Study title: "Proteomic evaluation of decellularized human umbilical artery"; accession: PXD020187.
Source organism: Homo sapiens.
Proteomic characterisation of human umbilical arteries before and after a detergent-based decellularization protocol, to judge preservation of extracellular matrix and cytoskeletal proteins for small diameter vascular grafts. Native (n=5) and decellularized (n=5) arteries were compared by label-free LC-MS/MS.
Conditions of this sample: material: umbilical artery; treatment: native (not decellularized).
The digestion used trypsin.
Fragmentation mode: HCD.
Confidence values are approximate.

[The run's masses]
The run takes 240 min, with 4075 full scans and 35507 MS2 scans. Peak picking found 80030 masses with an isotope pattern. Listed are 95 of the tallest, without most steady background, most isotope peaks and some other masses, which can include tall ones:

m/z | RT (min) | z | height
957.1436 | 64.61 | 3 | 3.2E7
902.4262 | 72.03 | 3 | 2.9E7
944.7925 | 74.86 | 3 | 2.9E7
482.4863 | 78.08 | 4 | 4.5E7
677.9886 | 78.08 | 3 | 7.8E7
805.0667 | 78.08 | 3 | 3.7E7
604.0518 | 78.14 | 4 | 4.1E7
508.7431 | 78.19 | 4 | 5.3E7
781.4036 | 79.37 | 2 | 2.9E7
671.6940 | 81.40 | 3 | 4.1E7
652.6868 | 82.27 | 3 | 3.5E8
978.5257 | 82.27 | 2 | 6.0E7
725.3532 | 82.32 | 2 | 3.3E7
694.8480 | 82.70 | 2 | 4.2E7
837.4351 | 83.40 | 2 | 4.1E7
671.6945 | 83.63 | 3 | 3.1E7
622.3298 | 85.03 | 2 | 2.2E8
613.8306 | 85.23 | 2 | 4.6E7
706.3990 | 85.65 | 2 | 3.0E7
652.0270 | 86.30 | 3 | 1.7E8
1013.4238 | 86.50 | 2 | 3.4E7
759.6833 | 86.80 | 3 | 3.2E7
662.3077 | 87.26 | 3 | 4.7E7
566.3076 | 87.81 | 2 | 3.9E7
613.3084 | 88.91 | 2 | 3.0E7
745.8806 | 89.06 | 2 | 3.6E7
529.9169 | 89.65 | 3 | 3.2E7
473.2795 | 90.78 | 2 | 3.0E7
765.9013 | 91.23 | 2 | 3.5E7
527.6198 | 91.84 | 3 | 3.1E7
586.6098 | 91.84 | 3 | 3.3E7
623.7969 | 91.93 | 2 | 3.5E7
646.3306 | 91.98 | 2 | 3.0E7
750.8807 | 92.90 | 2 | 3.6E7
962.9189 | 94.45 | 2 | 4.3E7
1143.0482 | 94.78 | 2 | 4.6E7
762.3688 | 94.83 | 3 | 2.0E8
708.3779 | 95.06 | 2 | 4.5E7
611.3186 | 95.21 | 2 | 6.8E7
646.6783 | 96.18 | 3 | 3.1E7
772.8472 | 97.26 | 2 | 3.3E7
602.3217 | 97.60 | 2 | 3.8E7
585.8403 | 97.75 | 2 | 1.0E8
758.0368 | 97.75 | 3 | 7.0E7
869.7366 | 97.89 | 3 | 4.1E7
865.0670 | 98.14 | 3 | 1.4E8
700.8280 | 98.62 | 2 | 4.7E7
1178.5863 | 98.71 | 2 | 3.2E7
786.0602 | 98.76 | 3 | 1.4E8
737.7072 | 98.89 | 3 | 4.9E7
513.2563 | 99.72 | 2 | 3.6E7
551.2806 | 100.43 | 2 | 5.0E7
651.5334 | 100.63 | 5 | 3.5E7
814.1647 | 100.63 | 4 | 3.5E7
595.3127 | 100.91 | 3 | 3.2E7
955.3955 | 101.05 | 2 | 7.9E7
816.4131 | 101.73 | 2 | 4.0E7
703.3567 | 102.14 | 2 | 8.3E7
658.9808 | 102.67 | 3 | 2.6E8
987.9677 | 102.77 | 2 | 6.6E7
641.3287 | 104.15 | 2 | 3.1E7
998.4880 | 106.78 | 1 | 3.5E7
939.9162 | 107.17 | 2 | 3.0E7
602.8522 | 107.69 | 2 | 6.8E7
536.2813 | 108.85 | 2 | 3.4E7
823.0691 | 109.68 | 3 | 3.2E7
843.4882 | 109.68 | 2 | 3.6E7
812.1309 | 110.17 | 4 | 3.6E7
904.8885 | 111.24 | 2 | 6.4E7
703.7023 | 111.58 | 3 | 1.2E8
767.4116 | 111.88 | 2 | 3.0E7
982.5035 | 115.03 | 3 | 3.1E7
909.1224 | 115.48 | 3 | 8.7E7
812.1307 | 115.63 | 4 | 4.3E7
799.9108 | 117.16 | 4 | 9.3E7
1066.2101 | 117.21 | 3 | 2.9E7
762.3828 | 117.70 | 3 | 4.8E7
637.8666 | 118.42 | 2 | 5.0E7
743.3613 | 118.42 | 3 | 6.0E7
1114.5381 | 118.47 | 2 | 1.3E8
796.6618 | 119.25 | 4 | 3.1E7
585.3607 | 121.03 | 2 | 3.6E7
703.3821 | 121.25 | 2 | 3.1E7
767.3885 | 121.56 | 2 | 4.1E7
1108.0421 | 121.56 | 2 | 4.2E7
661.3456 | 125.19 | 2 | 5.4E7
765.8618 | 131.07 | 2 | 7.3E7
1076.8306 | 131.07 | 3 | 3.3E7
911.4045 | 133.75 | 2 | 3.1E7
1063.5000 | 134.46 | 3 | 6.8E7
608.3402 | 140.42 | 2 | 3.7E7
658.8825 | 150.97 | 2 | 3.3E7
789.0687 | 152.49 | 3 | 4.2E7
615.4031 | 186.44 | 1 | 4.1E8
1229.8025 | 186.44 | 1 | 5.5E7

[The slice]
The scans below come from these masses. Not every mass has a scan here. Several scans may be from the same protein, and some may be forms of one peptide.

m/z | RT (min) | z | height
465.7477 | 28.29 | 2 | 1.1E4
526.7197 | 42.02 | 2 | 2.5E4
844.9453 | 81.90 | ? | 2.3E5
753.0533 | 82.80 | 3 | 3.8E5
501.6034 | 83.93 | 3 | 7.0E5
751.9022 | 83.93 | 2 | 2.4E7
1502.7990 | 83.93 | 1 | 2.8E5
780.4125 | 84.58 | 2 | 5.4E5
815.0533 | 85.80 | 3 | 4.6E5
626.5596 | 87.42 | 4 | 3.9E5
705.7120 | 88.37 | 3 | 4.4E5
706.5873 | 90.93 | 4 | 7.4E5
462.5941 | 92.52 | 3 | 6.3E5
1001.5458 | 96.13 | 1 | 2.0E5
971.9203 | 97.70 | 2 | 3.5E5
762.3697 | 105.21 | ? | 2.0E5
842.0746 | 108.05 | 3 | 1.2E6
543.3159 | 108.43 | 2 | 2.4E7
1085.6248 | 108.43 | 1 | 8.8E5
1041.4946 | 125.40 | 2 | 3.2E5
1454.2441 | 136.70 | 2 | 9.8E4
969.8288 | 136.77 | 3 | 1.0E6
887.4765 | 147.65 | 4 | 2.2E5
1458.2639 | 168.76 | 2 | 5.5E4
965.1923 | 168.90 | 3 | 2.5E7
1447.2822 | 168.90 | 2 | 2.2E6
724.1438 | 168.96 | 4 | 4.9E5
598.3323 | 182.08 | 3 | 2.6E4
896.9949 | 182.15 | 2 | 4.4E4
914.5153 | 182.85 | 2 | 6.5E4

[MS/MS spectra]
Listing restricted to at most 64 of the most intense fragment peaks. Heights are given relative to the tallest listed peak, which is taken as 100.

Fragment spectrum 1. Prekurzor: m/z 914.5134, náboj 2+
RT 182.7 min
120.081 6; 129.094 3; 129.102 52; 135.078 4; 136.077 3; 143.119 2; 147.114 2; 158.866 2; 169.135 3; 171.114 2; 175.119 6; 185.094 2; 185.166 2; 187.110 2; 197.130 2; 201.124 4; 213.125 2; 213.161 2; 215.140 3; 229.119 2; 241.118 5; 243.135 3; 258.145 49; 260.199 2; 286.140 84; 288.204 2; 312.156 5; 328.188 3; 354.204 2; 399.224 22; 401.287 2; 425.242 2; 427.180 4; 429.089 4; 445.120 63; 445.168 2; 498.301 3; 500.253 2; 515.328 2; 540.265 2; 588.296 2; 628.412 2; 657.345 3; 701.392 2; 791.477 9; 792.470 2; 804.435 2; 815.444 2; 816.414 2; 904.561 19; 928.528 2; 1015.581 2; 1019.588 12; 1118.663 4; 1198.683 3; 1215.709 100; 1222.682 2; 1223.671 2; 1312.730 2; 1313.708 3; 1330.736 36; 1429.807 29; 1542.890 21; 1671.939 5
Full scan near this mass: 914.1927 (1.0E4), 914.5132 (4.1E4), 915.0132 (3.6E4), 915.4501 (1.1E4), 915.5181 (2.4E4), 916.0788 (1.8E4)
Ranking:
#1 (cam)-VEIVDPVDIYLNLLR, more likely than not, 80%
From: Phosphoglucomutase-like protein 5 (PGM5, Q15124), if the peptide is right
Explained peaks:
a1: 129.102
Y immonium: 136.077
int PV-CO: 169.135
y1: 175.119
int IV-CO: 185.166
int PV: 197.130
int DI-CO: 201.124
int IV: 213.161
int EI-CO: 215.140
int DI: 229.119
int EI: 243.135
a2: 258.145
b2: 286.140
y2: 288.204
int VDP: 312.156
int IVD: 328.188
b3: 399.224
y3: 401.287
int IVDP: 425.242
int DPVD: 427.180
y4: 515.328
y5: 628.412
y6: 791.477
y7: 904.561
y8: 1019.588
y9: 1118.663
y10-NH3: 1198.683
y10: 1215.709
y11-H2O: 1312.730
b11: 1313.708
y11: 1330.736
y12: 1429.807
y13: 1542.890
y14: 1671.939

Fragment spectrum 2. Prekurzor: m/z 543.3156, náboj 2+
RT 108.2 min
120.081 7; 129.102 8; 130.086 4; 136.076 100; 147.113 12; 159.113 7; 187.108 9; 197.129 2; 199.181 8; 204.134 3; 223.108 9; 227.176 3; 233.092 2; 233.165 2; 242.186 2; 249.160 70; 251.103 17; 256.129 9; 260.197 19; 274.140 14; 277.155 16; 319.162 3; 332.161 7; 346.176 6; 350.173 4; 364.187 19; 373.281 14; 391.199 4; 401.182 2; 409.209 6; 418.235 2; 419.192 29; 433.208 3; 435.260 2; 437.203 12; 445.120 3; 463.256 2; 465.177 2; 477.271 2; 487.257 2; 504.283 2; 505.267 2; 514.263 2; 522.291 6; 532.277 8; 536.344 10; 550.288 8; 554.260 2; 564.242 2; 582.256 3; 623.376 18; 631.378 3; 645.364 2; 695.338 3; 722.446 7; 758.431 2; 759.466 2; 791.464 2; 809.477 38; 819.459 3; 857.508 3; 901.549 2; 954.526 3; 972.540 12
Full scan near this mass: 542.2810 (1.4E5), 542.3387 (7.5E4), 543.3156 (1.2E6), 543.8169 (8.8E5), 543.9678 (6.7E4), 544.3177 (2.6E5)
Ranking:
#1 LYSVSYLLK, almost certain, 99%
From: Filamin-A (FLNA, P21333)
Explained peaks:
y1-H2O: 129.102
y1-NH3: 130.086
Y immonium: 136.076
y1: 147.113
int SV-CO: 159.113
int SV: 187.108
int LL-CO: 199.181
int YS-CO: 223.108
int LL: 227.176
int YS-H2O: 233.092
y2-H2O: 242.186
a2: 249.160
int YS: 251.103
int SVS-H2O: 256.129
y2: 260.197
int SVS: 274.140
b2: 277.155
int YSV-H2O: 332.161
b3-H2O: 346.176
int YSV: 350.173
b3: 364.187
y3: 373.281
a4: 435.260
int YSVS: 437.203
b4: 463.256
int SYLL: 477.271
a5: 522.291
b5-H2O: 532.277
y4: 536.344
b5: 550.288
y5: 623.376
b6-H2O: 695.338
y6: 722.446
y7-H2O: 791.464
y7: 809.477
y8-H2O: 954.526
y8: 972.540

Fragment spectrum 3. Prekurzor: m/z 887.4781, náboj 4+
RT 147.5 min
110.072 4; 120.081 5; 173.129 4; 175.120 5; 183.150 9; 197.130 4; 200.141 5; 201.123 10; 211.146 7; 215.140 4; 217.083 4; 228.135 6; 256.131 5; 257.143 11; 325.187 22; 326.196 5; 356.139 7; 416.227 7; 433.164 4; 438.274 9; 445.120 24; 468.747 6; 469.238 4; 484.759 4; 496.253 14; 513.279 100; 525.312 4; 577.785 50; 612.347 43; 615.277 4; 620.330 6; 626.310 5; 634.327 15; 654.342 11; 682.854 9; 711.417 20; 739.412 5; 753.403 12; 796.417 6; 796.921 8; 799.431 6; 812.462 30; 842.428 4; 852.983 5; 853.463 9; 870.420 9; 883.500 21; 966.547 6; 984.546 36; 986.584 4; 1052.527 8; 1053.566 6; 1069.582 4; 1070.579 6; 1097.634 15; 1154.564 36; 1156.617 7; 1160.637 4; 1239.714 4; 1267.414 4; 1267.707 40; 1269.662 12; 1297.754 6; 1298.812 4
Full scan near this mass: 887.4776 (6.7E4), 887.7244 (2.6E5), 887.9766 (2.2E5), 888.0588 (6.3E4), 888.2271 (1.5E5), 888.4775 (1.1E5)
Ranking:
#1 MSHLK(cam)VGSAADIPINISETDLSLLTATVVPPSGR, more likely than not, 65%
From: Filamin-A (FLNA, P21333), if the peptide is right
Explained peaks:
H immonium: 110.072
int IS-CO: 173.129
y1: 175.120
int IP-CO: 183.150
int VP: 197.130
int IN-CO: 200.141
int IS: 201.123
int IP: 211.146
int LT: 215.140
int SE: 217.083
int IN: 228.135
y5^2+: 257.143
int PIN: 325.187
b3: 356.139
y4: 416.227
int IPIN: 438.274
y5-NH3: 496.253
y5: 513.279
b11^2+: 577.785
y6: 612.347
b12^2+: 634.327
b5: 654.342
b13^2+: 682.854
y7: 711.417
b6: 753.403
b15^2+: 796.417
b15^2+ iso1: 796.921
y8: 812.462
y9: 883.500
y10: 984.546
y11: 1097.634
b11: 1154.564
y13: 1297.754

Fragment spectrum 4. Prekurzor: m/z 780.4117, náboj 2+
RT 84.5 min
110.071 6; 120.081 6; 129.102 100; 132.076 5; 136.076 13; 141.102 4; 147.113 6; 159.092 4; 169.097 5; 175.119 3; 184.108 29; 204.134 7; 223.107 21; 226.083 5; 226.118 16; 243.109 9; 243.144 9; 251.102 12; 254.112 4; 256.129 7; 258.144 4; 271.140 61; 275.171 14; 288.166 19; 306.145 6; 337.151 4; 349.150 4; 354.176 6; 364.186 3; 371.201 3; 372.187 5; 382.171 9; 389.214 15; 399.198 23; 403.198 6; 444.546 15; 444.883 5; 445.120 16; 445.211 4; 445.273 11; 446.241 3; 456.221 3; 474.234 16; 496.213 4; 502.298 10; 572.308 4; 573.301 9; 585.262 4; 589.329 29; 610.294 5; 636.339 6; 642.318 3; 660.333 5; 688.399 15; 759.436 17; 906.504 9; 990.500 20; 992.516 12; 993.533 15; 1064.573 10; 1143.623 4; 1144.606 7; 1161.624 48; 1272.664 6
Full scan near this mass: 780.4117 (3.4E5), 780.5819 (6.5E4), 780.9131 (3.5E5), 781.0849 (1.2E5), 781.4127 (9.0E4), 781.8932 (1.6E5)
Ranking:
#1 (cam)-VNQPASFAVSLNGAK, more likely than not, 65%
From: Filamin-A (FLNA, P21333), if the peptide is right
Explained peaks:
F immonium: 120.081
a1: 129.102
int PA-CO: 141.102
y1: 147.113
int PA: 169.097
int QP: 226.118
int NQ: 243.109
a2: 243.144
b2-NH3: 254.112
int PAS: 256.129
y3-NH3: 258.144
b2: 271.140
y3: 275.171
int ASF: 306.145
a3: 371.201
y4-NH3: 372.187
b3-NH3: 382.171
y4: 389.214
b3: 399.198
int PASF: 403.198
int PASFA: 474.234
y5: 502.298
y6-NH3: 572.308
int PASFAV: 573.301
y6: 589.329
y13-H2O^2+: 636.339
y7: 688.399
y8: 759.436
y9: 906.504
y10: 993.533
y11: 1064.573
y12-H2O: 1143.623
y12-NH3: 1144.606
y12: 1161.624
y13-NH3: 1272.664

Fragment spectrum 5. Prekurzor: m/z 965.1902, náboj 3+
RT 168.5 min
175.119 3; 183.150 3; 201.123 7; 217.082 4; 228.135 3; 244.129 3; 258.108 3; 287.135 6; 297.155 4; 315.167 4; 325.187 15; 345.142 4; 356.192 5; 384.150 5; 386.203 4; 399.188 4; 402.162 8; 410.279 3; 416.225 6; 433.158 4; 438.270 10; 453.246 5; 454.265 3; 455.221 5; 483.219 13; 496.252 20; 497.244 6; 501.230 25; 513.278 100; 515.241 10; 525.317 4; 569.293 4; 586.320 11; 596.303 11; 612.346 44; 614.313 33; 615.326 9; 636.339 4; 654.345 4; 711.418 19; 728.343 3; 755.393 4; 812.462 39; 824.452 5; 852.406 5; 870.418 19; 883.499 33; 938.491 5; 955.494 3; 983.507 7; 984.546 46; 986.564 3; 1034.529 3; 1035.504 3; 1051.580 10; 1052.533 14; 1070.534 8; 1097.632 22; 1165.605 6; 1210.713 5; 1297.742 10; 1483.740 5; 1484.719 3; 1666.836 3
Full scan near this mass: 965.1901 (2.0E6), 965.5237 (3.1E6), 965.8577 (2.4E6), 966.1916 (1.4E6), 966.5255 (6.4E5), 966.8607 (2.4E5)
Ranking:
#1 VGSAADIPINISETDLSLLTATVVPPSGR, almost certain, 99%
From: Filamin-A (FLNA, P21333)
Explained peaks:
y1: 175.119
int IS: 201.123
int SE: 217.082
int IN: 228.135
b3: 244.129
int AAD: 258.108
int GSAA: 287.135
b4-H2O: 297.155
b4: 315.167
int PIN: 325.187
int SAAD: 345.142
b5: 386.203
y4: 416.225
int SETD: 433.158
int IPIN: 438.270
b6-H2O: 483.219
y5-NH3: 496.252
b6: 501.230
y5: 513.278
a7: 586.320
b7-H2O: 596.303
y6: 612.346
b7: 614.313
int PINISE: 654.345
y7: 711.418
y8: 812.462
b9: 824.452
y9: 883.499
b10: 938.491
y10: 984.546
b11: 1051.580
y11: 1097.632
y12: 1210.713
y13: 1297.742
b15: 1483.740

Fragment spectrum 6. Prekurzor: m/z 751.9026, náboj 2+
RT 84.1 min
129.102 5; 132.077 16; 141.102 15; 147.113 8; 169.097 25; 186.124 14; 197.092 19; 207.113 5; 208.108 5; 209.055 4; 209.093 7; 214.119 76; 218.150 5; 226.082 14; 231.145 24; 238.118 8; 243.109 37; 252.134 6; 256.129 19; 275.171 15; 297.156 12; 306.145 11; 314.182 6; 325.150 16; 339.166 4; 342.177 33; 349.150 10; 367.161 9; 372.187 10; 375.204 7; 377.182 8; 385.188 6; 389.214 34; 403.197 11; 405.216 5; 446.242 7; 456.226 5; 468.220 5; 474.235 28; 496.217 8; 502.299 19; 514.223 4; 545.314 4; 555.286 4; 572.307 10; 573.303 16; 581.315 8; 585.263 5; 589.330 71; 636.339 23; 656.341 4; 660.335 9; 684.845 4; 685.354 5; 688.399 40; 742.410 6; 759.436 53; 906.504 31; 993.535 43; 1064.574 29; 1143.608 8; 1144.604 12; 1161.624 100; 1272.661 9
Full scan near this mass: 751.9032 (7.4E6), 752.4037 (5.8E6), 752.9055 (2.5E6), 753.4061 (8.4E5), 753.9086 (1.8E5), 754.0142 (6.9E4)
Ranking:
#1 VNQPASFAVSLNGAK, almost certain, 99%
From: Filamin-A (FLNA, P21333)
Explained peaks:
y1-H2O: 129.102
int PA-CO: 141.102
y1: 147.113
int PA: 169.097
a2: 186.124
b2-NH3: 197.092
b2: 214.119
y2: 218.150
int PAS-H2O: 238.118
int NQ: 243.109
int PAS: 256.129
y3: 275.171
int QPA: 297.156
int ASF: 306.145
a3: 314.182
b3-NH3: 325.150
b3: 342.177
y4-NH3: 372.187
int ASFA: 377.182
y4: 389.214
int PASF: 403.197
int SFAV: 405.216
int PASFA: 474.235
y5: 502.299
y6-NH3: 572.307
int PASFAV: 573.303
y12^2+: 581.315
y6: 589.330
y13-H2O^2+: 636.339
y7: 688.399
y8-NH3: 742.410
y8: 759.436
y9: 906.504
y10: 993.535
y11: 1064.574
y12-H2O: 1143.608
y12-NH3: 1144.604
y12: 1161.624
y13-NH3: 1272.661

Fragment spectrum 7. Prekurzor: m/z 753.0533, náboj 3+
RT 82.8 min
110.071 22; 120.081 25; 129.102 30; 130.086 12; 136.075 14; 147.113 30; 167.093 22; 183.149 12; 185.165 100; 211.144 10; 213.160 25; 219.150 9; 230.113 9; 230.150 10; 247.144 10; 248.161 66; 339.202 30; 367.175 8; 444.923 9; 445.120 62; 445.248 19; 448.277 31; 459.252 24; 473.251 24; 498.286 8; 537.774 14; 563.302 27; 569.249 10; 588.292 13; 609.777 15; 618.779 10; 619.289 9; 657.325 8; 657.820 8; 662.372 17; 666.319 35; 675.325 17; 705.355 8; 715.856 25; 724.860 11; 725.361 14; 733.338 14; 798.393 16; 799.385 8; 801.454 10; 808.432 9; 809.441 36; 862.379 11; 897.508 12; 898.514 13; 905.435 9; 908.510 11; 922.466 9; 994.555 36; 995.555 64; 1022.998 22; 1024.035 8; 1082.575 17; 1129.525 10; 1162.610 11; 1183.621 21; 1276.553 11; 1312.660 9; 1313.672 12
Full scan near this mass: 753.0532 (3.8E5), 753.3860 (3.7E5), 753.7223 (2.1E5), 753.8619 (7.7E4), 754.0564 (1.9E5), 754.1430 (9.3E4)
Ranking:
#1 LVSNH(cam)SLHETSSVFVDSLTK, more likely than not, 70%
From: Filamin-A (FLNA, P21333), if the peptide is right
Explained peaks:
H immonium: 110.071
F immonium: 120.081
y1-H2O: 129.102
y1-NH3: 130.086
y1: 147.113
a2: 185.165
b2: 213.160
int VF-CO: 219.150
y2-H2O: 230.150
int VF: 247.144
y2: 248.161
y4: 448.277
b8^2+: 473.251
b9^2+: 537.774
y5: 563.302
b10^2+: 588.292
y6: 662.372
b12-H2O^2+: 666.319
b12^2+: 675.325
b13-H2O^2+: 715.856
b13^2+: 724.860
y13^2+: 725.361
b14^2+: 798.393
b7: 808.432
y7: 809.441
b16^2+: 905.435
y8: 908.510
y16^2+: 922.466
y18^2+: 1022.998
y10: 1082.575
y11: 1183.621
y12: 1312.660
y12 iso1: 1313.672

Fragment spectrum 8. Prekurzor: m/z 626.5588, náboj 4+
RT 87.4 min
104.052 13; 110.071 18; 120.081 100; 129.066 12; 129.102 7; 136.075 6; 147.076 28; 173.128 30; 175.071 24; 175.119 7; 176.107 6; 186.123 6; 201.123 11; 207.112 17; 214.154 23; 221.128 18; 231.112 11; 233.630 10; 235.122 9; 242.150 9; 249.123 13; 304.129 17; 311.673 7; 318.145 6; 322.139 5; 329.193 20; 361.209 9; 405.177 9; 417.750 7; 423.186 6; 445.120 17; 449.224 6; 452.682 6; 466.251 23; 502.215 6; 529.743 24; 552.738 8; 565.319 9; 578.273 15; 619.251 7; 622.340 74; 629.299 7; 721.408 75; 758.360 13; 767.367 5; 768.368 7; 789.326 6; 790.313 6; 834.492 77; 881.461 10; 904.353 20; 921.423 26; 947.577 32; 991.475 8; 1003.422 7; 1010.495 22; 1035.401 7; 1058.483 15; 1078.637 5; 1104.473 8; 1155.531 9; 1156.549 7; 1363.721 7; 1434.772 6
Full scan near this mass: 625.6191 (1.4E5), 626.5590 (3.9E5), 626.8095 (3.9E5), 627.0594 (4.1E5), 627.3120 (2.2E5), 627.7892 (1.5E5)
Ranking:
#1 SSFTVDC(cam)SK(cam)AGNNMLLVGVHGPR, more likely than not, 65%
From: Filamin-A (FLNA, P21333), if the peptide is right
Explained peaks:
M immonium: 104.052
H immonium: 110.071
F immonium: 120.081
int AG: 129.066
a2: 147.076
int TV-CO: 173.128
b2: 175.071
y1: 175.119
int TV: 201.123
int FT-CO: 221.128
int FT-H2O: 231.112
y4^2+: 233.630
int FT: 249.123
b3-H2O: 304.129
y6^2+: 311.673
b3: 322.139
y3: 329.193
y7^2+: 361.209
b4-H2O: 405.177
y8^2+: 417.750
b4: 423.186
y4-NH3: 449.224
y4: 466.251
y5: 565.319
y6: 622.340
y7: 721.408
y8: 834.492
y9: 947.577
b22-NH3^2+: 1156.549
y13: 1363.721
y14: 1434.772

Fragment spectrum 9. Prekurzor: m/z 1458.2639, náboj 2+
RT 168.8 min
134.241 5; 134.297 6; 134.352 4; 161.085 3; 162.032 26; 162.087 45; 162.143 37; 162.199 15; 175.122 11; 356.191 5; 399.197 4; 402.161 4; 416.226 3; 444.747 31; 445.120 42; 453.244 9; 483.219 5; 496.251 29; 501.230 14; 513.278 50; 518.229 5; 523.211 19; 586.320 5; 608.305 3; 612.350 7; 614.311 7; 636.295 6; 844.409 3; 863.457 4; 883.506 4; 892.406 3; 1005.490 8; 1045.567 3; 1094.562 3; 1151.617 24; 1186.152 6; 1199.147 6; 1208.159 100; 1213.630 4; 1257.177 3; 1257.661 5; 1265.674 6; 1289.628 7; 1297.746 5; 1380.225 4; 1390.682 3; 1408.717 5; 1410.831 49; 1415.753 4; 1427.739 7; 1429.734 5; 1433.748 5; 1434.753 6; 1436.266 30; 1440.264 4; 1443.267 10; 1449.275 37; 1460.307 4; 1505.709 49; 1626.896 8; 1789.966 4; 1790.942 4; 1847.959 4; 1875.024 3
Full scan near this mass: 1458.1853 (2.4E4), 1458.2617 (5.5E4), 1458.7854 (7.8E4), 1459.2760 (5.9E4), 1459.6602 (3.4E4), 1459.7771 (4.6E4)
Ranking: unassigned

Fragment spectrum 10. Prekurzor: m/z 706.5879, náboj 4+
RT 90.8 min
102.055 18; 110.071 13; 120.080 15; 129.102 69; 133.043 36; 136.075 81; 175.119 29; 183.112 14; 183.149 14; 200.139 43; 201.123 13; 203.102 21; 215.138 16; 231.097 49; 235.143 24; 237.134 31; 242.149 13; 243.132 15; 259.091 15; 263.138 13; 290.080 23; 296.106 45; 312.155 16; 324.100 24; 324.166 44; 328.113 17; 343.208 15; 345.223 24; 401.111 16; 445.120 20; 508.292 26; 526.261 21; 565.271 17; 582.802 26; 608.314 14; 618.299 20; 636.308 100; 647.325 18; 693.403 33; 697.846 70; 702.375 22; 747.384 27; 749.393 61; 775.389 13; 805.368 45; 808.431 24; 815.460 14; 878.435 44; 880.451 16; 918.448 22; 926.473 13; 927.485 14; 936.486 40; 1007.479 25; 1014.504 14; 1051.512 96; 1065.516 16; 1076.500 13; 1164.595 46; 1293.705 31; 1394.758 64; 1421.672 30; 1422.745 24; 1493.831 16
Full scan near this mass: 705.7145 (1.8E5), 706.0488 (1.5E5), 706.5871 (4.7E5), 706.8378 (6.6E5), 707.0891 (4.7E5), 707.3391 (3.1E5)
Ranking:
#1 VHSPSGALEEC(cam)YVTEIDQDK(cam)YAVR, more likely than not, 75%
From: Filamin-A (FLNA, P21333), if the peptide is right
Explained peaks:
E immonium: 102.055
H immonium: 110.071
C(cam) immonium: 133.043
Y immonium: 136.075
y1: 175.119
int VT-H2O: 183.112
int VT: 201.123
int TE-CO: 203.102
int LE-CO: 215.138
int TE: 231.097
int YV-CO: 235.143
b2: 237.134
int GAL: 242.149
int LE: 243.132
int EE: 259.091
int YV: 263.138
int EC(cam): 290.080
int C(cam)Y-CO: 296.106
int C(cam)Y: 324.100
b3: 324.166
y3: 345.223
y8^2+: 526.261
b6: 565.271
y9^2+: 582.802
a7: 608.314
b7-H2O: 618.299
b7: 636.308
y10^2+: 647.325
y5: 693.403
y11^2+: 697.846
y12^2+: 747.384
b8: 749.393
y6: 808.431
b9: 878.435
y7: 936.486
b10: 1007.479
y8: 1051.512
y9: 1164.595

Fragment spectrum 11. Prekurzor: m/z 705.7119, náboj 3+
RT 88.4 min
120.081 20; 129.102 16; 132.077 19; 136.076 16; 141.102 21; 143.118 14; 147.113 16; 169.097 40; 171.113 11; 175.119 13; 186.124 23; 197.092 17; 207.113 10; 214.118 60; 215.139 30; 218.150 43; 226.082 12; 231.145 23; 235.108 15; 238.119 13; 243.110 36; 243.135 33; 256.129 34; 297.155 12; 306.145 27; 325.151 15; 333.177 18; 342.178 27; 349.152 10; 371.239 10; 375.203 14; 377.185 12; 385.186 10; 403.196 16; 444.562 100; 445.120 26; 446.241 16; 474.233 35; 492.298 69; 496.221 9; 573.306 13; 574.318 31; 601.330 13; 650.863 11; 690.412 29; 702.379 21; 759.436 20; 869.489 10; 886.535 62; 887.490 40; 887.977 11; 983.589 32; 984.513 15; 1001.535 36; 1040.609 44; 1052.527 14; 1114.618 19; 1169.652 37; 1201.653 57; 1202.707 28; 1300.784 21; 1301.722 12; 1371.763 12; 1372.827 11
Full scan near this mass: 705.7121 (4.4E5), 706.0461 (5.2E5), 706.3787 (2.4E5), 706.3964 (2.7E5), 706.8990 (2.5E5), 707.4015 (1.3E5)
Relative to scan 6, this peptide measures about 612.32 Da heavier. Recurring here: that scan's b2, b3, y1 and y2. Moved by the same mass: scan 6's y3 to 887.490 (y9 here), y4 to 1001.535 (y10 here), y5 to 1114.618 (y11 here), y6 to 1201.653 (y12 here), y8 to 1371.763 (y14 here).
Ranking:
#1 VNQPASFAVSLNGAK(cam)GAIDAK, more likely than not, 75%
From: Filamin-A (FLNA, P21333), if the peptide is right
Explained peaks:
F immonium: 120.081
y1-H2O: 129.102
y1: 147.113
a2: 186.124
b2-NH3: 197.092
b2: 214.118
y2: 218.150
int PAS-H2O: 238.119
int NGA: 243.110
int PAS: 256.129
int QPA: 297.155
int ASF: 306.145
b3-NH3: 325.151
y3: 333.177
b3: 342.178
int PASF: 403.196
int PASFA: 474.233
int PASFAV: 573.306
y6: 574.318
y12^2+: 601.330
y13^2+: 650.863
y7: 759.436
y9-H2O: 869.489
y9: 887.490
y10-NH3: 984.513
y10: 1001.535
y11: 1114.618
y12: 1201.653
y14: 1371.763

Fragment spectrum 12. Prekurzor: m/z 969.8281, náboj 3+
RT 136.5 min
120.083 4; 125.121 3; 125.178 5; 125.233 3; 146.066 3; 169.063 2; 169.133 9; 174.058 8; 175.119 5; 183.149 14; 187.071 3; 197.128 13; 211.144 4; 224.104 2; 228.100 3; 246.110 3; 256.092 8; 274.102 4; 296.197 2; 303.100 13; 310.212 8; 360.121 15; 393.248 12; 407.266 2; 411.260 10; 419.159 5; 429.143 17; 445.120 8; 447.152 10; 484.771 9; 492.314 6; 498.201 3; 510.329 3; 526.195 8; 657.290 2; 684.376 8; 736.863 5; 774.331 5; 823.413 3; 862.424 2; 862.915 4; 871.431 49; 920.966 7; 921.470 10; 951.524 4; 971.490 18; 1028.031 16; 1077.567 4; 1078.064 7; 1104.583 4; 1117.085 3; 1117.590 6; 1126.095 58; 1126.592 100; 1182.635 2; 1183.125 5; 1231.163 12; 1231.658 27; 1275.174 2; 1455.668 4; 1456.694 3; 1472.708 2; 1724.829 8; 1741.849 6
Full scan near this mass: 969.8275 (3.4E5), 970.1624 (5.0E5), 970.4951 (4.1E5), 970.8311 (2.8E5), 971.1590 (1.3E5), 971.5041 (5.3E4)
Ranking:
#1 (ac)-MEGSPIPVLTVPTAPYEDQRPAGGGGLR, almost certain, 99%
From: Phosphoglucomutase-like protein 5 (PGM5, Q15124)
Explained peaks:
int PV-CO: 169.133
b1: 174.058
y1: 175.119
int PI-CO: 183.149
int EG: 187.071
int PV: 197.128
int PI: 211.144
int EGS-H2O: 256.092
int EGS: 274.102
b2: 303.100
int IPV: 310.212
b3: 360.121
int PIPV: 407.266
int PVLT: 411.260
a4: 419.159
b4-H2O: 429.143
b4: 447.152
y10^2+: 484.771
int PVLTV: 510.329
b5-H2O: 526.195
b6: 657.290
y8: 684.376
y14^2+: 736.863
y17-H2O^2+: 862.424
y17-NH3^2+: 862.915
y17^2+: 871.431
y18^2+: 920.966
y18^2+ iso1: 921.470
y19^2+: 971.490
y20^2+: 1028.031
y21^2+: 1077.567
y21^2+ iso1: 1078.064
y22-H2O^2+: 1117.085
y22-H2O^2+ iso1: 1117.590
y22^2+: 1126.095
y22^2+ iso1: 1126.592
y23^2+: 1182.635
y24^2+: 1231.163
y24^2+ iso1: 1231.658
y14: 1472.708
y17-NH3: 1724.829
y17: 1741.849

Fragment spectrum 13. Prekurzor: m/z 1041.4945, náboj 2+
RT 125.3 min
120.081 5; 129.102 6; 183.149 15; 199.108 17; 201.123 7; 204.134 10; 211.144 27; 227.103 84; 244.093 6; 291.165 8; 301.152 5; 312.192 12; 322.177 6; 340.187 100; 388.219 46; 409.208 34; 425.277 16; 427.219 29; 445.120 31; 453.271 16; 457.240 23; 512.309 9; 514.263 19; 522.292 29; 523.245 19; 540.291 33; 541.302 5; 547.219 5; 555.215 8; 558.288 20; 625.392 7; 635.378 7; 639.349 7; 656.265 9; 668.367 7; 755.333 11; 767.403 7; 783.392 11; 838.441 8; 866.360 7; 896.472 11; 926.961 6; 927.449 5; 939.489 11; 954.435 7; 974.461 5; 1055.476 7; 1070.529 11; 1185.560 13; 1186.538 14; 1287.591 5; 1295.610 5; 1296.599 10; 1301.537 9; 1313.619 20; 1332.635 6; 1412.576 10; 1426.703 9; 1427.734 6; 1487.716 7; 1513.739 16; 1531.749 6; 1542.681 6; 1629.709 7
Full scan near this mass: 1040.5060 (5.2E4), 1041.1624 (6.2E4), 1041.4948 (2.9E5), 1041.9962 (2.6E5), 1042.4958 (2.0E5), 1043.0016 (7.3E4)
Ranking:
#1 LEPLSQDEDQHADLTQSR, more likely than not, 70%
#2 LPELSQDEDQHADLTQSR, less likely, 20%
These differ by one swap of neighbours.
From: Deoxyhypusine synthase (DHPS, P49366), if the peptide is right
Explained peaks under the best match:
a3: 312.192
b3-H2O: 322.177
b3: 340.187
a4: 425.277
int EPLS: 427.219
b4: 453.271
b5-H2O: 522.292
b6: 668.367
b7: 783.392
b17^2+: 954.435
y13: 1542.681
y14: 1629.709

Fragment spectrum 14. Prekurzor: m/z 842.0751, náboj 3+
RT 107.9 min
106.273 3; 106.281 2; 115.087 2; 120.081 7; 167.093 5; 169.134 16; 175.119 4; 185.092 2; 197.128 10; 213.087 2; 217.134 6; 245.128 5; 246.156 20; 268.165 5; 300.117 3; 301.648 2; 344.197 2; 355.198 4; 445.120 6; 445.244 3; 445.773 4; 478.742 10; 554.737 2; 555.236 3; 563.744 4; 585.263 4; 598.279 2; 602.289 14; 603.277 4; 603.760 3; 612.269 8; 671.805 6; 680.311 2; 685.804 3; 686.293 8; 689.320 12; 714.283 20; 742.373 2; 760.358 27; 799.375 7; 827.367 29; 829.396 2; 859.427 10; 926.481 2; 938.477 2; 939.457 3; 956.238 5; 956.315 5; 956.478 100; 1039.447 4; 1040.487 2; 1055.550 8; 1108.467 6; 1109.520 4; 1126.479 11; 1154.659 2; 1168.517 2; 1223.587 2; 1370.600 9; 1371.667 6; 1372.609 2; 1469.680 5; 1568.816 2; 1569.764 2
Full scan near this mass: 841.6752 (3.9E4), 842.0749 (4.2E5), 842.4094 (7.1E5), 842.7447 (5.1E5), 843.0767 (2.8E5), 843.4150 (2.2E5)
Ranking:
#1 (cam)-FNEEHIPDSPFVVPVASPSGDAR, about even, 50%
#2 FNEEH(cam)IPDSPFVVPVASPSGDAR, less likely, 20%
Localization is not certain.
From: Filamin-A (FLNA, P21333), if the peptide is right
Explained peaks under the best match:
F immonium: 120.081
int VP-CO: 169.134
y1: 175.119
int SP: 185.092
int VP: 197.128
int PD: 213.087
int PF-CO: 217.134
int PF: 245.128
y2: 246.156
int PVA: 268.165
int PDS: 300.117
y6^2+: 301.648
int PFV: 344.197
int PVAS: 355.198
y10^2+: 478.742
b9-H2O^2+: 554.737
b9-H2O^2+ iso1: 555.236
b9^2+: 563.744
y6-NH3: 585.263
y6: 602.289
b10-NH3^2+: 603.760
b10^2+: 612.269
b11^2+: 685.804
a5: 686.293
y7: 689.320
b5: 714.283
y8: 760.358
a6: 799.375
b6: 827.367
y9: 859.427
y10-H2O: 938.477
y10-NH3: 939.457
y10: 956.478
b8: 1039.447
y11: 1055.550
b9-H2O: 1108.467
b9: 1126.479
b11: 1370.600
b12: 1469.680

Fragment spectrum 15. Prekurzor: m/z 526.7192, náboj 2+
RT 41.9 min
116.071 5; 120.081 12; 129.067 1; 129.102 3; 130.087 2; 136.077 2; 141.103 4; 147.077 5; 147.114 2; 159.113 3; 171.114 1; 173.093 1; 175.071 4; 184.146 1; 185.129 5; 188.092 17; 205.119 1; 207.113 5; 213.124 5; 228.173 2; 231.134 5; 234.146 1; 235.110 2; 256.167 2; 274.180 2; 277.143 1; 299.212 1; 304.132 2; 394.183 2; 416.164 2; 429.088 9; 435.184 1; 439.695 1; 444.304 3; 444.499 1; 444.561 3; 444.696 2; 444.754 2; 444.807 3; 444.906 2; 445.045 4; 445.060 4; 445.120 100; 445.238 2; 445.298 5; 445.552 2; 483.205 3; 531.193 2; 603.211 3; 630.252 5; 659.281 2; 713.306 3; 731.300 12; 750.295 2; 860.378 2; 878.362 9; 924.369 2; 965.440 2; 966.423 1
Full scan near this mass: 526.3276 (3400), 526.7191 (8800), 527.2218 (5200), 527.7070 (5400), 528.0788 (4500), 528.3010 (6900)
Ranking:
#1 SSFTVDC(cam)SK + a sodium ion in place of a proton (+21.982 Da) (site open), highly likely, 90%
From: Filamin-A (FLNA, P21333)
Explained peaks:
F immonium: 120.081
y1-H2O: 129.102
y1-NH3: 130.087
a2: 147.077
y1: 147.114
b2: 175.071
y2: 234.146
b3-H2O: 304.132
y3: 394.183
y7^2+: 439.695
y8^2+: 483.205
y4: 531.193
y5: 630.252
y6: 731.300
y7: 878.362

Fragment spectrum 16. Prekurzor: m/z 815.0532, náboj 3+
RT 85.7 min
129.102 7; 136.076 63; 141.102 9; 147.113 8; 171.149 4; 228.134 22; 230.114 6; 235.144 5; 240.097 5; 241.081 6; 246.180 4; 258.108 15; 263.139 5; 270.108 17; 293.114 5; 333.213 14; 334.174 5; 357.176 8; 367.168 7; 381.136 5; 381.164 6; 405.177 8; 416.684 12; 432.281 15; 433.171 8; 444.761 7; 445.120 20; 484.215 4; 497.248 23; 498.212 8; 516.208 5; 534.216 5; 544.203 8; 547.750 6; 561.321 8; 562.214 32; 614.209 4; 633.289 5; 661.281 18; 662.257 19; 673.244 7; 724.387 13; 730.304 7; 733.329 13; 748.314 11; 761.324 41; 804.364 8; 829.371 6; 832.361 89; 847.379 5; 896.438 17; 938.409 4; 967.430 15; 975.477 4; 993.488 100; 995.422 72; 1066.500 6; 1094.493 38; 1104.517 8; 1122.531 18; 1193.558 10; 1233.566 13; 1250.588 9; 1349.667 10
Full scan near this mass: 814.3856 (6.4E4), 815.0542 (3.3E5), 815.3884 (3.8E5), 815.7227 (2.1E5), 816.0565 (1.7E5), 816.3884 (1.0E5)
Ranking:
#1 (cam)-KDGSC(cam)GVAYVVQEPGDYEVSVK, about even, 40%
#2 K(cam)DGSC(cam)GVAYVVQEPGDYEVSVK, less likely, 20%
Localization is not certain.
From: Filamin-A (FLNA, P21333), if the peptide is right
Explained peaks under the best match:
y1-H2O: 129.102
Y immonium: 136.076
y1: 147.113
int VQ: 228.134
int QE-CO: 230.114
int YV-CO: 235.144
int QE-H2O: 240.097
y2: 246.180
int QE: 258.108
int YV: 263.139
int PGD: 270.108
int YE: 293.114
y3: 333.213
int VAY: 334.174
int VQE: 357.176
b7^2+: 381.164
b8^2+: 416.684
y4: 432.281
int PGDY: 433.171
y9^2+: 497.248
b9^2+: 498.212
b10^2+: 547.750
y5: 561.321
int PGDYE: 562.214
int PGDYEV: 661.281
b6: 662.257
y6: 724.387
a7: 733.329
b7: 761.324
a8: 804.364
b8: 832.361
y8: 896.438
a9: 967.430
y9-H2O: 975.477
y9: 993.488
b9: 995.422
a10: 1066.500
b10: 1094.493
y10-H2O: 1104.517
y10: 1122.531
b11: 1193.558
y11-NH3: 1233.566
y11: 1250.588
y12: 1349.667

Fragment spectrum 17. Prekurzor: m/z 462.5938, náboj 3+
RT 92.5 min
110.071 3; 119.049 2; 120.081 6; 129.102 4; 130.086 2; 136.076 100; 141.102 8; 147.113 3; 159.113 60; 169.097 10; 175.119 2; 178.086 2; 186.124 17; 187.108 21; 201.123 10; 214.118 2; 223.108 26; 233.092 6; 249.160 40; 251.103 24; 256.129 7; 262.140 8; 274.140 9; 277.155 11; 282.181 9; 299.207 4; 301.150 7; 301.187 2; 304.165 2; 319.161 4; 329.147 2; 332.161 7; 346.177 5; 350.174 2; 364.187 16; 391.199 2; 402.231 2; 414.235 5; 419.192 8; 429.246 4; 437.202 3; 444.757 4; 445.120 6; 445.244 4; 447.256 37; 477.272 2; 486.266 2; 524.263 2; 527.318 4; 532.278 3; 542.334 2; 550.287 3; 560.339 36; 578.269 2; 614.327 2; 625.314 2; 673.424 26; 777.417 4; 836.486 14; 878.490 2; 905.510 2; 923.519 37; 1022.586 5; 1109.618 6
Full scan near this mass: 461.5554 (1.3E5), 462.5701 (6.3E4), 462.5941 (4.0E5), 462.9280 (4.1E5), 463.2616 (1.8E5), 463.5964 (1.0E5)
Ranking:
#1 LYSVSYLLK(cam)DK, about even, 45%
#2 LYSVSYLLKD(cam)K, less likely, 20%
#3 LYSVSYLLKDK(cam), less likely, 10%
Localization is not certain.
From: Filamin-A (FLNA, P21333), if the peptide is right
Explained peaks under the best match:
y1-H2O: 129.102
y1-NH3: 130.086
Y immonium: 136.076
y1: 147.113
int SV-CO: 159.113
int SV-H2O: 169.097
int SV: 187.108
int YS-CO: 223.108
int YS-H2O: 233.092
a2: 249.160
int YS: 251.103
int SVS-H2O: 256.129
y2: 262.140
int SVS: 274.140
b2: 277.155
int LK(cam): 299.207
int K(cam)D: 301.150
int YSV-H2O: 332.161
b3-H2O: 346.177
int YSV: 350.174
b3: 364.187
int LK(cam)D: 414.235
y3-H2O: 429.246
int YSVS: 437.202
b4-H2O: 445.244
y3: 447.256
int SYLL: 477.272
int LLK(cam)D: 527.318
b5-H2O: 532.278
y4-H2O: 542.334
b5: 550.287
y4: 560.339
y5: 673.424
y6: 836.486
y7-H2O: 905.510
y7: 923.519
y8: 1022.586
y9: 1109.618

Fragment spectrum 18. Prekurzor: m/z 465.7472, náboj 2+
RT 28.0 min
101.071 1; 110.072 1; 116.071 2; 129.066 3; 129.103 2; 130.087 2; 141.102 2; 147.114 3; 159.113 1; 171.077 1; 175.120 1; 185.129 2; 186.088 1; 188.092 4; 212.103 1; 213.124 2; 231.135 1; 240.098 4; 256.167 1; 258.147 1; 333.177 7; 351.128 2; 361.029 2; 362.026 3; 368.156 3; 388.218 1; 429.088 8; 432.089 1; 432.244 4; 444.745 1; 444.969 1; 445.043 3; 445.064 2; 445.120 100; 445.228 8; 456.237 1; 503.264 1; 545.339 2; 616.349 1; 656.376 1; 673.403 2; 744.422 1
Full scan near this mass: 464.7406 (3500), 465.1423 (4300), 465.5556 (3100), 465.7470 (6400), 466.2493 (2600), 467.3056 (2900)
Ranking:
#1 EQQLVGEK, highly likely, 85%
From: Dystroglycan 1 (DAG1, Q14118)
Explained peaks:
Q immonium: 101.071
y1-H2O: 129.103
y1-NH3: 130.087
y1: 147.114
b2-H2O: 240.098
y2-H2O: 258.147
y3: 333.177
b3-H2O: 368.156
y4: 432.244
y5: 545.339

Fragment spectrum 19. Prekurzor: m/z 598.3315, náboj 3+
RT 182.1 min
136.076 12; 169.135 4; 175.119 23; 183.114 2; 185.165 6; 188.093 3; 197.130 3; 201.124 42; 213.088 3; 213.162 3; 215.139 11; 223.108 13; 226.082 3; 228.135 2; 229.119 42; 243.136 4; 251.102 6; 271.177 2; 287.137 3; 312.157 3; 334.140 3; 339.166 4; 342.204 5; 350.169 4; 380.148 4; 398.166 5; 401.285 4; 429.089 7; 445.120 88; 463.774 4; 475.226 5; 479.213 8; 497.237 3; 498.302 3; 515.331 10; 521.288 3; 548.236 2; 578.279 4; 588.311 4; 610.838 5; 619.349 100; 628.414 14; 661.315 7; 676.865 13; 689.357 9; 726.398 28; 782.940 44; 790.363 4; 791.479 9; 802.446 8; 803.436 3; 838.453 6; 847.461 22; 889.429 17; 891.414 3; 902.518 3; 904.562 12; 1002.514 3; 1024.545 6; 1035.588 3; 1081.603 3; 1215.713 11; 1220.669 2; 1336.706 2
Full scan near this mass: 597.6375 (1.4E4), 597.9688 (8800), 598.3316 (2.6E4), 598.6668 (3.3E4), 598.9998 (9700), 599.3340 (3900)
Ranking:
#1 VEIVDPVDIYLNLLR and a sodium ion in place of a proton (+21.982 Da), position not fixed by the fragments, highly likely, 90%
From: Phosphoglucomutase-like protein 5 (PGM5, Q15124)
Explained peaks:
Y immonium: 136.076
int PV-CO: 169.135
y1: 175.119
int IV-CO: 185.165
int PV: 197.130
a2: 201.124
int DP: 213.088
int IV: 213.162
int EI-CO: 215.139
int LN: 228.135
b2: 229.119
int EI: 243.136
int D(na)I: 251.102
y2-NH3: 271.177
int VDP: 312.157
int PVD(na): 334.140
b3: 342.204
int VD(na)I: 350.169
y3: 401.285
y4-NH3: 498.302
y4: 515.331
y8^2+: 521.288
y10-NH3^2+: 610.838
y10^2+: 619.349
y5: 628.414
y11^2+: 676.865
y12^2+: 726.398
y13^2+: 782.940
y6: 791.479
y14-H2O^2+: 838.453
y14^2+: 847.461
b8: 889.429
y7: 904.562
b9: 1002.514
y8-NH3: 1024.545
y10-NH3: 1220.669

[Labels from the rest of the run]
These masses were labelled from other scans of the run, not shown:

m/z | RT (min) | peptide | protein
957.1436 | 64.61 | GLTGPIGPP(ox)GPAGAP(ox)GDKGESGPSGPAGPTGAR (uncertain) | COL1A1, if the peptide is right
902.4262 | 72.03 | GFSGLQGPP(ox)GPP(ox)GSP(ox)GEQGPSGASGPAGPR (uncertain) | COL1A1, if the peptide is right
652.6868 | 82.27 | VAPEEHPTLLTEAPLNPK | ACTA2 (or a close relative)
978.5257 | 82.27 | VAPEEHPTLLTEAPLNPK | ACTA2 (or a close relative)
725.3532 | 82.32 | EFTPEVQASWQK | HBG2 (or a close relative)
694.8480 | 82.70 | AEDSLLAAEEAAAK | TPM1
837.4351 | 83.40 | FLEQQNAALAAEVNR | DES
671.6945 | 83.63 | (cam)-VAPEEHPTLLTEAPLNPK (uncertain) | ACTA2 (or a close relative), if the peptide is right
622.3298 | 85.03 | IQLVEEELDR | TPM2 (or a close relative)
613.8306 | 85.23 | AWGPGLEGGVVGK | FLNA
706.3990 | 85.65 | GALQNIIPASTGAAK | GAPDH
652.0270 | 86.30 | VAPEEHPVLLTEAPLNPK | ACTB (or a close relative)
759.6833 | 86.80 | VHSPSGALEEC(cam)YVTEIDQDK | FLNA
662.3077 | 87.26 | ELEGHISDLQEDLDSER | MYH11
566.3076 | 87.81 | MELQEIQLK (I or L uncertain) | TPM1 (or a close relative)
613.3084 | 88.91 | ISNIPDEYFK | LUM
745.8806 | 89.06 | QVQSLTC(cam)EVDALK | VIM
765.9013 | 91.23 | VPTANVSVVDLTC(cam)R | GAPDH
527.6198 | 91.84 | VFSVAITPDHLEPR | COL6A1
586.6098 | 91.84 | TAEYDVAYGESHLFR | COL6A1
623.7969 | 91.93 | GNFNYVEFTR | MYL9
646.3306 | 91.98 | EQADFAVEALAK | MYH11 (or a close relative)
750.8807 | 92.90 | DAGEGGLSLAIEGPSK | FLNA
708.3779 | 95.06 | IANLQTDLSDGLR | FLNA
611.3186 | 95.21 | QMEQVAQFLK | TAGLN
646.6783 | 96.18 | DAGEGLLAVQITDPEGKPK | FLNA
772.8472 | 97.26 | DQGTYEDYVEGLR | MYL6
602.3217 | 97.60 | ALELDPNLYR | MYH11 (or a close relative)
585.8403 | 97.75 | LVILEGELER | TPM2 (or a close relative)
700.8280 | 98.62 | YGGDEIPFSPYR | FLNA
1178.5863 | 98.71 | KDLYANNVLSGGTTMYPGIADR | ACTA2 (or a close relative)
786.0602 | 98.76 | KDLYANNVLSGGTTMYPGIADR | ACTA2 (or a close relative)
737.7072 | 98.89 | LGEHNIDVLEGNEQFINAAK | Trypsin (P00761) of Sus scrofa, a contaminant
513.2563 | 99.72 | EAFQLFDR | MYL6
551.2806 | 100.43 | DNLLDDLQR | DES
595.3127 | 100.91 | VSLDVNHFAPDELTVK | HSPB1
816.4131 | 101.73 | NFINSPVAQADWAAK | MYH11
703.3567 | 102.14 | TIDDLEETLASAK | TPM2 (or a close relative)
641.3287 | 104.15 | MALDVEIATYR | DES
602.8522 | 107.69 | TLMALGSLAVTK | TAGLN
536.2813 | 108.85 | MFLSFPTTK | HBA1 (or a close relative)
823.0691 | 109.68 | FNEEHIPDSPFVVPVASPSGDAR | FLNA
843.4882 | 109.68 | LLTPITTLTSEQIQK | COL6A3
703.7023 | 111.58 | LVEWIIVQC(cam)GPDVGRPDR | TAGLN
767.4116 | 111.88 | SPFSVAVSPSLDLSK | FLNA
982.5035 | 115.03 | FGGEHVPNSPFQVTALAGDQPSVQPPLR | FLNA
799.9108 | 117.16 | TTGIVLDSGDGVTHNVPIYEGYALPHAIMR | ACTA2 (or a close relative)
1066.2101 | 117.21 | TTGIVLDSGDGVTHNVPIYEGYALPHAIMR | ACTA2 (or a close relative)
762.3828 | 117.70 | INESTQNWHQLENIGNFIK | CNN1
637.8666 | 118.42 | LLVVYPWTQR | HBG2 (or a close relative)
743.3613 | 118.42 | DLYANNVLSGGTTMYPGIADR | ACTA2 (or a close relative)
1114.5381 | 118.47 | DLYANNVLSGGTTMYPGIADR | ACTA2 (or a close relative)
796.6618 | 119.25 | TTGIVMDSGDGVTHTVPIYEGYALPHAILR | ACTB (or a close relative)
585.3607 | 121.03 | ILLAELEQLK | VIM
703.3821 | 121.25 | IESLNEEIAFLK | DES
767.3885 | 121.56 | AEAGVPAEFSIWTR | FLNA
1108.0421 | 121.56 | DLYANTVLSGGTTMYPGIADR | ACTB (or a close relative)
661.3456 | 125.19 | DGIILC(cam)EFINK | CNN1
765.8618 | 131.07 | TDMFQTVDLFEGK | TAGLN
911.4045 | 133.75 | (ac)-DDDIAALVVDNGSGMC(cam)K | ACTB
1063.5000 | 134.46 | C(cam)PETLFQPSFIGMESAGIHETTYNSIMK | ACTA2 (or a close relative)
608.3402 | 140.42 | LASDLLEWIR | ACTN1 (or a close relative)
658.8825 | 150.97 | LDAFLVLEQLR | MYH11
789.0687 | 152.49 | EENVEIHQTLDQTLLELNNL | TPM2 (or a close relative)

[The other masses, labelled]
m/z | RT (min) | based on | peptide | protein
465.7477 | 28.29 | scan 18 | EQQLVGEK | DAG1
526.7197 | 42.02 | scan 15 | SSFTVDC(cam)SK, carrying a sodium ion in place of a proton (+21.982 Da) at an undetermined site | FLNA
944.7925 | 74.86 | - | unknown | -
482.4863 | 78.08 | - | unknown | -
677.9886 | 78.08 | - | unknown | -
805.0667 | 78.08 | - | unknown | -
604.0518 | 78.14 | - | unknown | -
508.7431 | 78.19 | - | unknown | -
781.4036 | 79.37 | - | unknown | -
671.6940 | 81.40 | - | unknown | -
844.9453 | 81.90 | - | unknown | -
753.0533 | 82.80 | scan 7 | LVSNH(cam)SLHETSSVFVDSLTK (uncertain) | FLNA, if the peptide is right
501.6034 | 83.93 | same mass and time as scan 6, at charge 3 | VNQPASFAVSLNGAK | FLNA
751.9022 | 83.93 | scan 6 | VNQPASFAVSLNGAK | FLNA
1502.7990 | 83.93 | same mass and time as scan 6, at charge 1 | VNQPASFAVSLNGAK | FLNA
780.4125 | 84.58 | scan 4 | (cam)-VNQPASFAVSLNGAK (uncertain) | FLNA, if the peptide is right
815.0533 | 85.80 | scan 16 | (cam)-KDGSC(cam)GVAYVVQEPGDYEVSVK (only a guess) | FLNA, if the peptide is right
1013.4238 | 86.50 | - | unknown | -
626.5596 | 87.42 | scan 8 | SSFTVDC(cam)SK(cam)AGNNMLLVGVHGPR (uncertain) | FLNA, if the peptide is right
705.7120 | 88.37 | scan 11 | VNQPASFAVSLNGAK(cam)GAIDAK (uncertain) | FLNA, if the peptide is right
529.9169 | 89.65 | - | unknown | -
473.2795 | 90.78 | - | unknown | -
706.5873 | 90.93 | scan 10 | VHSPSGALEEC(cam)YVTEIDQDK(cam)YAVR (uncertain) | FLNA, if the peptide is right
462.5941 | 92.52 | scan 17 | LYSVSYLLK(cam)DK (only a guess) | FLNA, if the peptide is right
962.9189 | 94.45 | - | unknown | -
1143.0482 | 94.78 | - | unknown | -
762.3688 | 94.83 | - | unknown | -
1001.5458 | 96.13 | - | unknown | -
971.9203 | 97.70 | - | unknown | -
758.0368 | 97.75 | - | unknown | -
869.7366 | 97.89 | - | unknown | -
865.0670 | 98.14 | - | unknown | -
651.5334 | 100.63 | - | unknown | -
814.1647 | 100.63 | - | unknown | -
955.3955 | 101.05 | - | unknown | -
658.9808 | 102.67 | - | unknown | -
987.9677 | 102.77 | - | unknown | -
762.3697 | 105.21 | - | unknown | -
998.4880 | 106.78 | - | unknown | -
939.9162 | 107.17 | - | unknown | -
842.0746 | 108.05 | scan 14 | (cam)-FNEEHIPDSPFVVPVASPSGDAR (only a guess) | FLNA, if the peptide is right
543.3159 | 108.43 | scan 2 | LYSVSYLLK | FLNA
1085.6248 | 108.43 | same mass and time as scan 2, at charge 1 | LYSVSYLLK | FLNA
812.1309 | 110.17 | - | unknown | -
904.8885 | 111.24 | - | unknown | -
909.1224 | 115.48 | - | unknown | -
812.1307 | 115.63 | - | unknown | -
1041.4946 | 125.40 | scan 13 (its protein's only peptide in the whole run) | LEPLSQDEDQHADLTQSR (uncertain) | DHPS, if the peptide is right (rests on one peptide)
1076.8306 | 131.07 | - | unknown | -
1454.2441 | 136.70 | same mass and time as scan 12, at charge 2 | (ac)-MEGSPIPVLTVPTAPYEDQRPAGGGGLR | PGM5
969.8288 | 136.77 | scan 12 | (ac)-MEGSPIPVLTVPTAPYEDQRPAGGGGLR | PGM5
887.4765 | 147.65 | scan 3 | MSHLK(cam)VGSAADIPINISETDLSLLTATVVPPSGR (uncertain) | FLNA, if the peptide is right
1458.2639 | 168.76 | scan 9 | unknown | -
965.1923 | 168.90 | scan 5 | VGSAADIPINISETDLSLLTATVVPPSGR | FLNA
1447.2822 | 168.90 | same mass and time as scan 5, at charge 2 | VGSAADIPINISETDLSLLTATVVPPSGR | FLNA
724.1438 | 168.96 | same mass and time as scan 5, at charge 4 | VGSAADIPINISETDLSLLTATVVPPSGR | FLNA
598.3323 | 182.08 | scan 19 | VEIVDPVDIYLNLLR and a sodium ion in place of a proton (+21.982 Da), position not fixed by the fragments | PGM5
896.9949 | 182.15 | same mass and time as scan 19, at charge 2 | VEIVDPVDIYLNLLR, carrying a sodium ion in place of a proton (+21.982 Da) at an undetermined site | PGM5
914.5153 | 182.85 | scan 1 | (cam)-VEIVDPVDIYLNLLR (uncertain) | PGM5, if the peptide is right
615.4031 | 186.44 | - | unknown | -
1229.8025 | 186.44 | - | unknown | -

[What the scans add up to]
- Scans 2, 5, 6 and 15: 4 peptides of Filamin-A (FLNA, P21333). These scans cover residues 1965-1993, 2347-2361, 2576-2584 and 2613-2621 of its 2647 residues. Scans 3, 4, 7, 8, 10, 11, 14, 16 and 17 may belong here too.
- Scans 12 and 19: 2 peptides of Phosphoglucomutase-like protein 5 (PGM5, Q15124). These scans cover residues 1-28 and 191-205 of its 567 residues. Scan 1 may belong here too.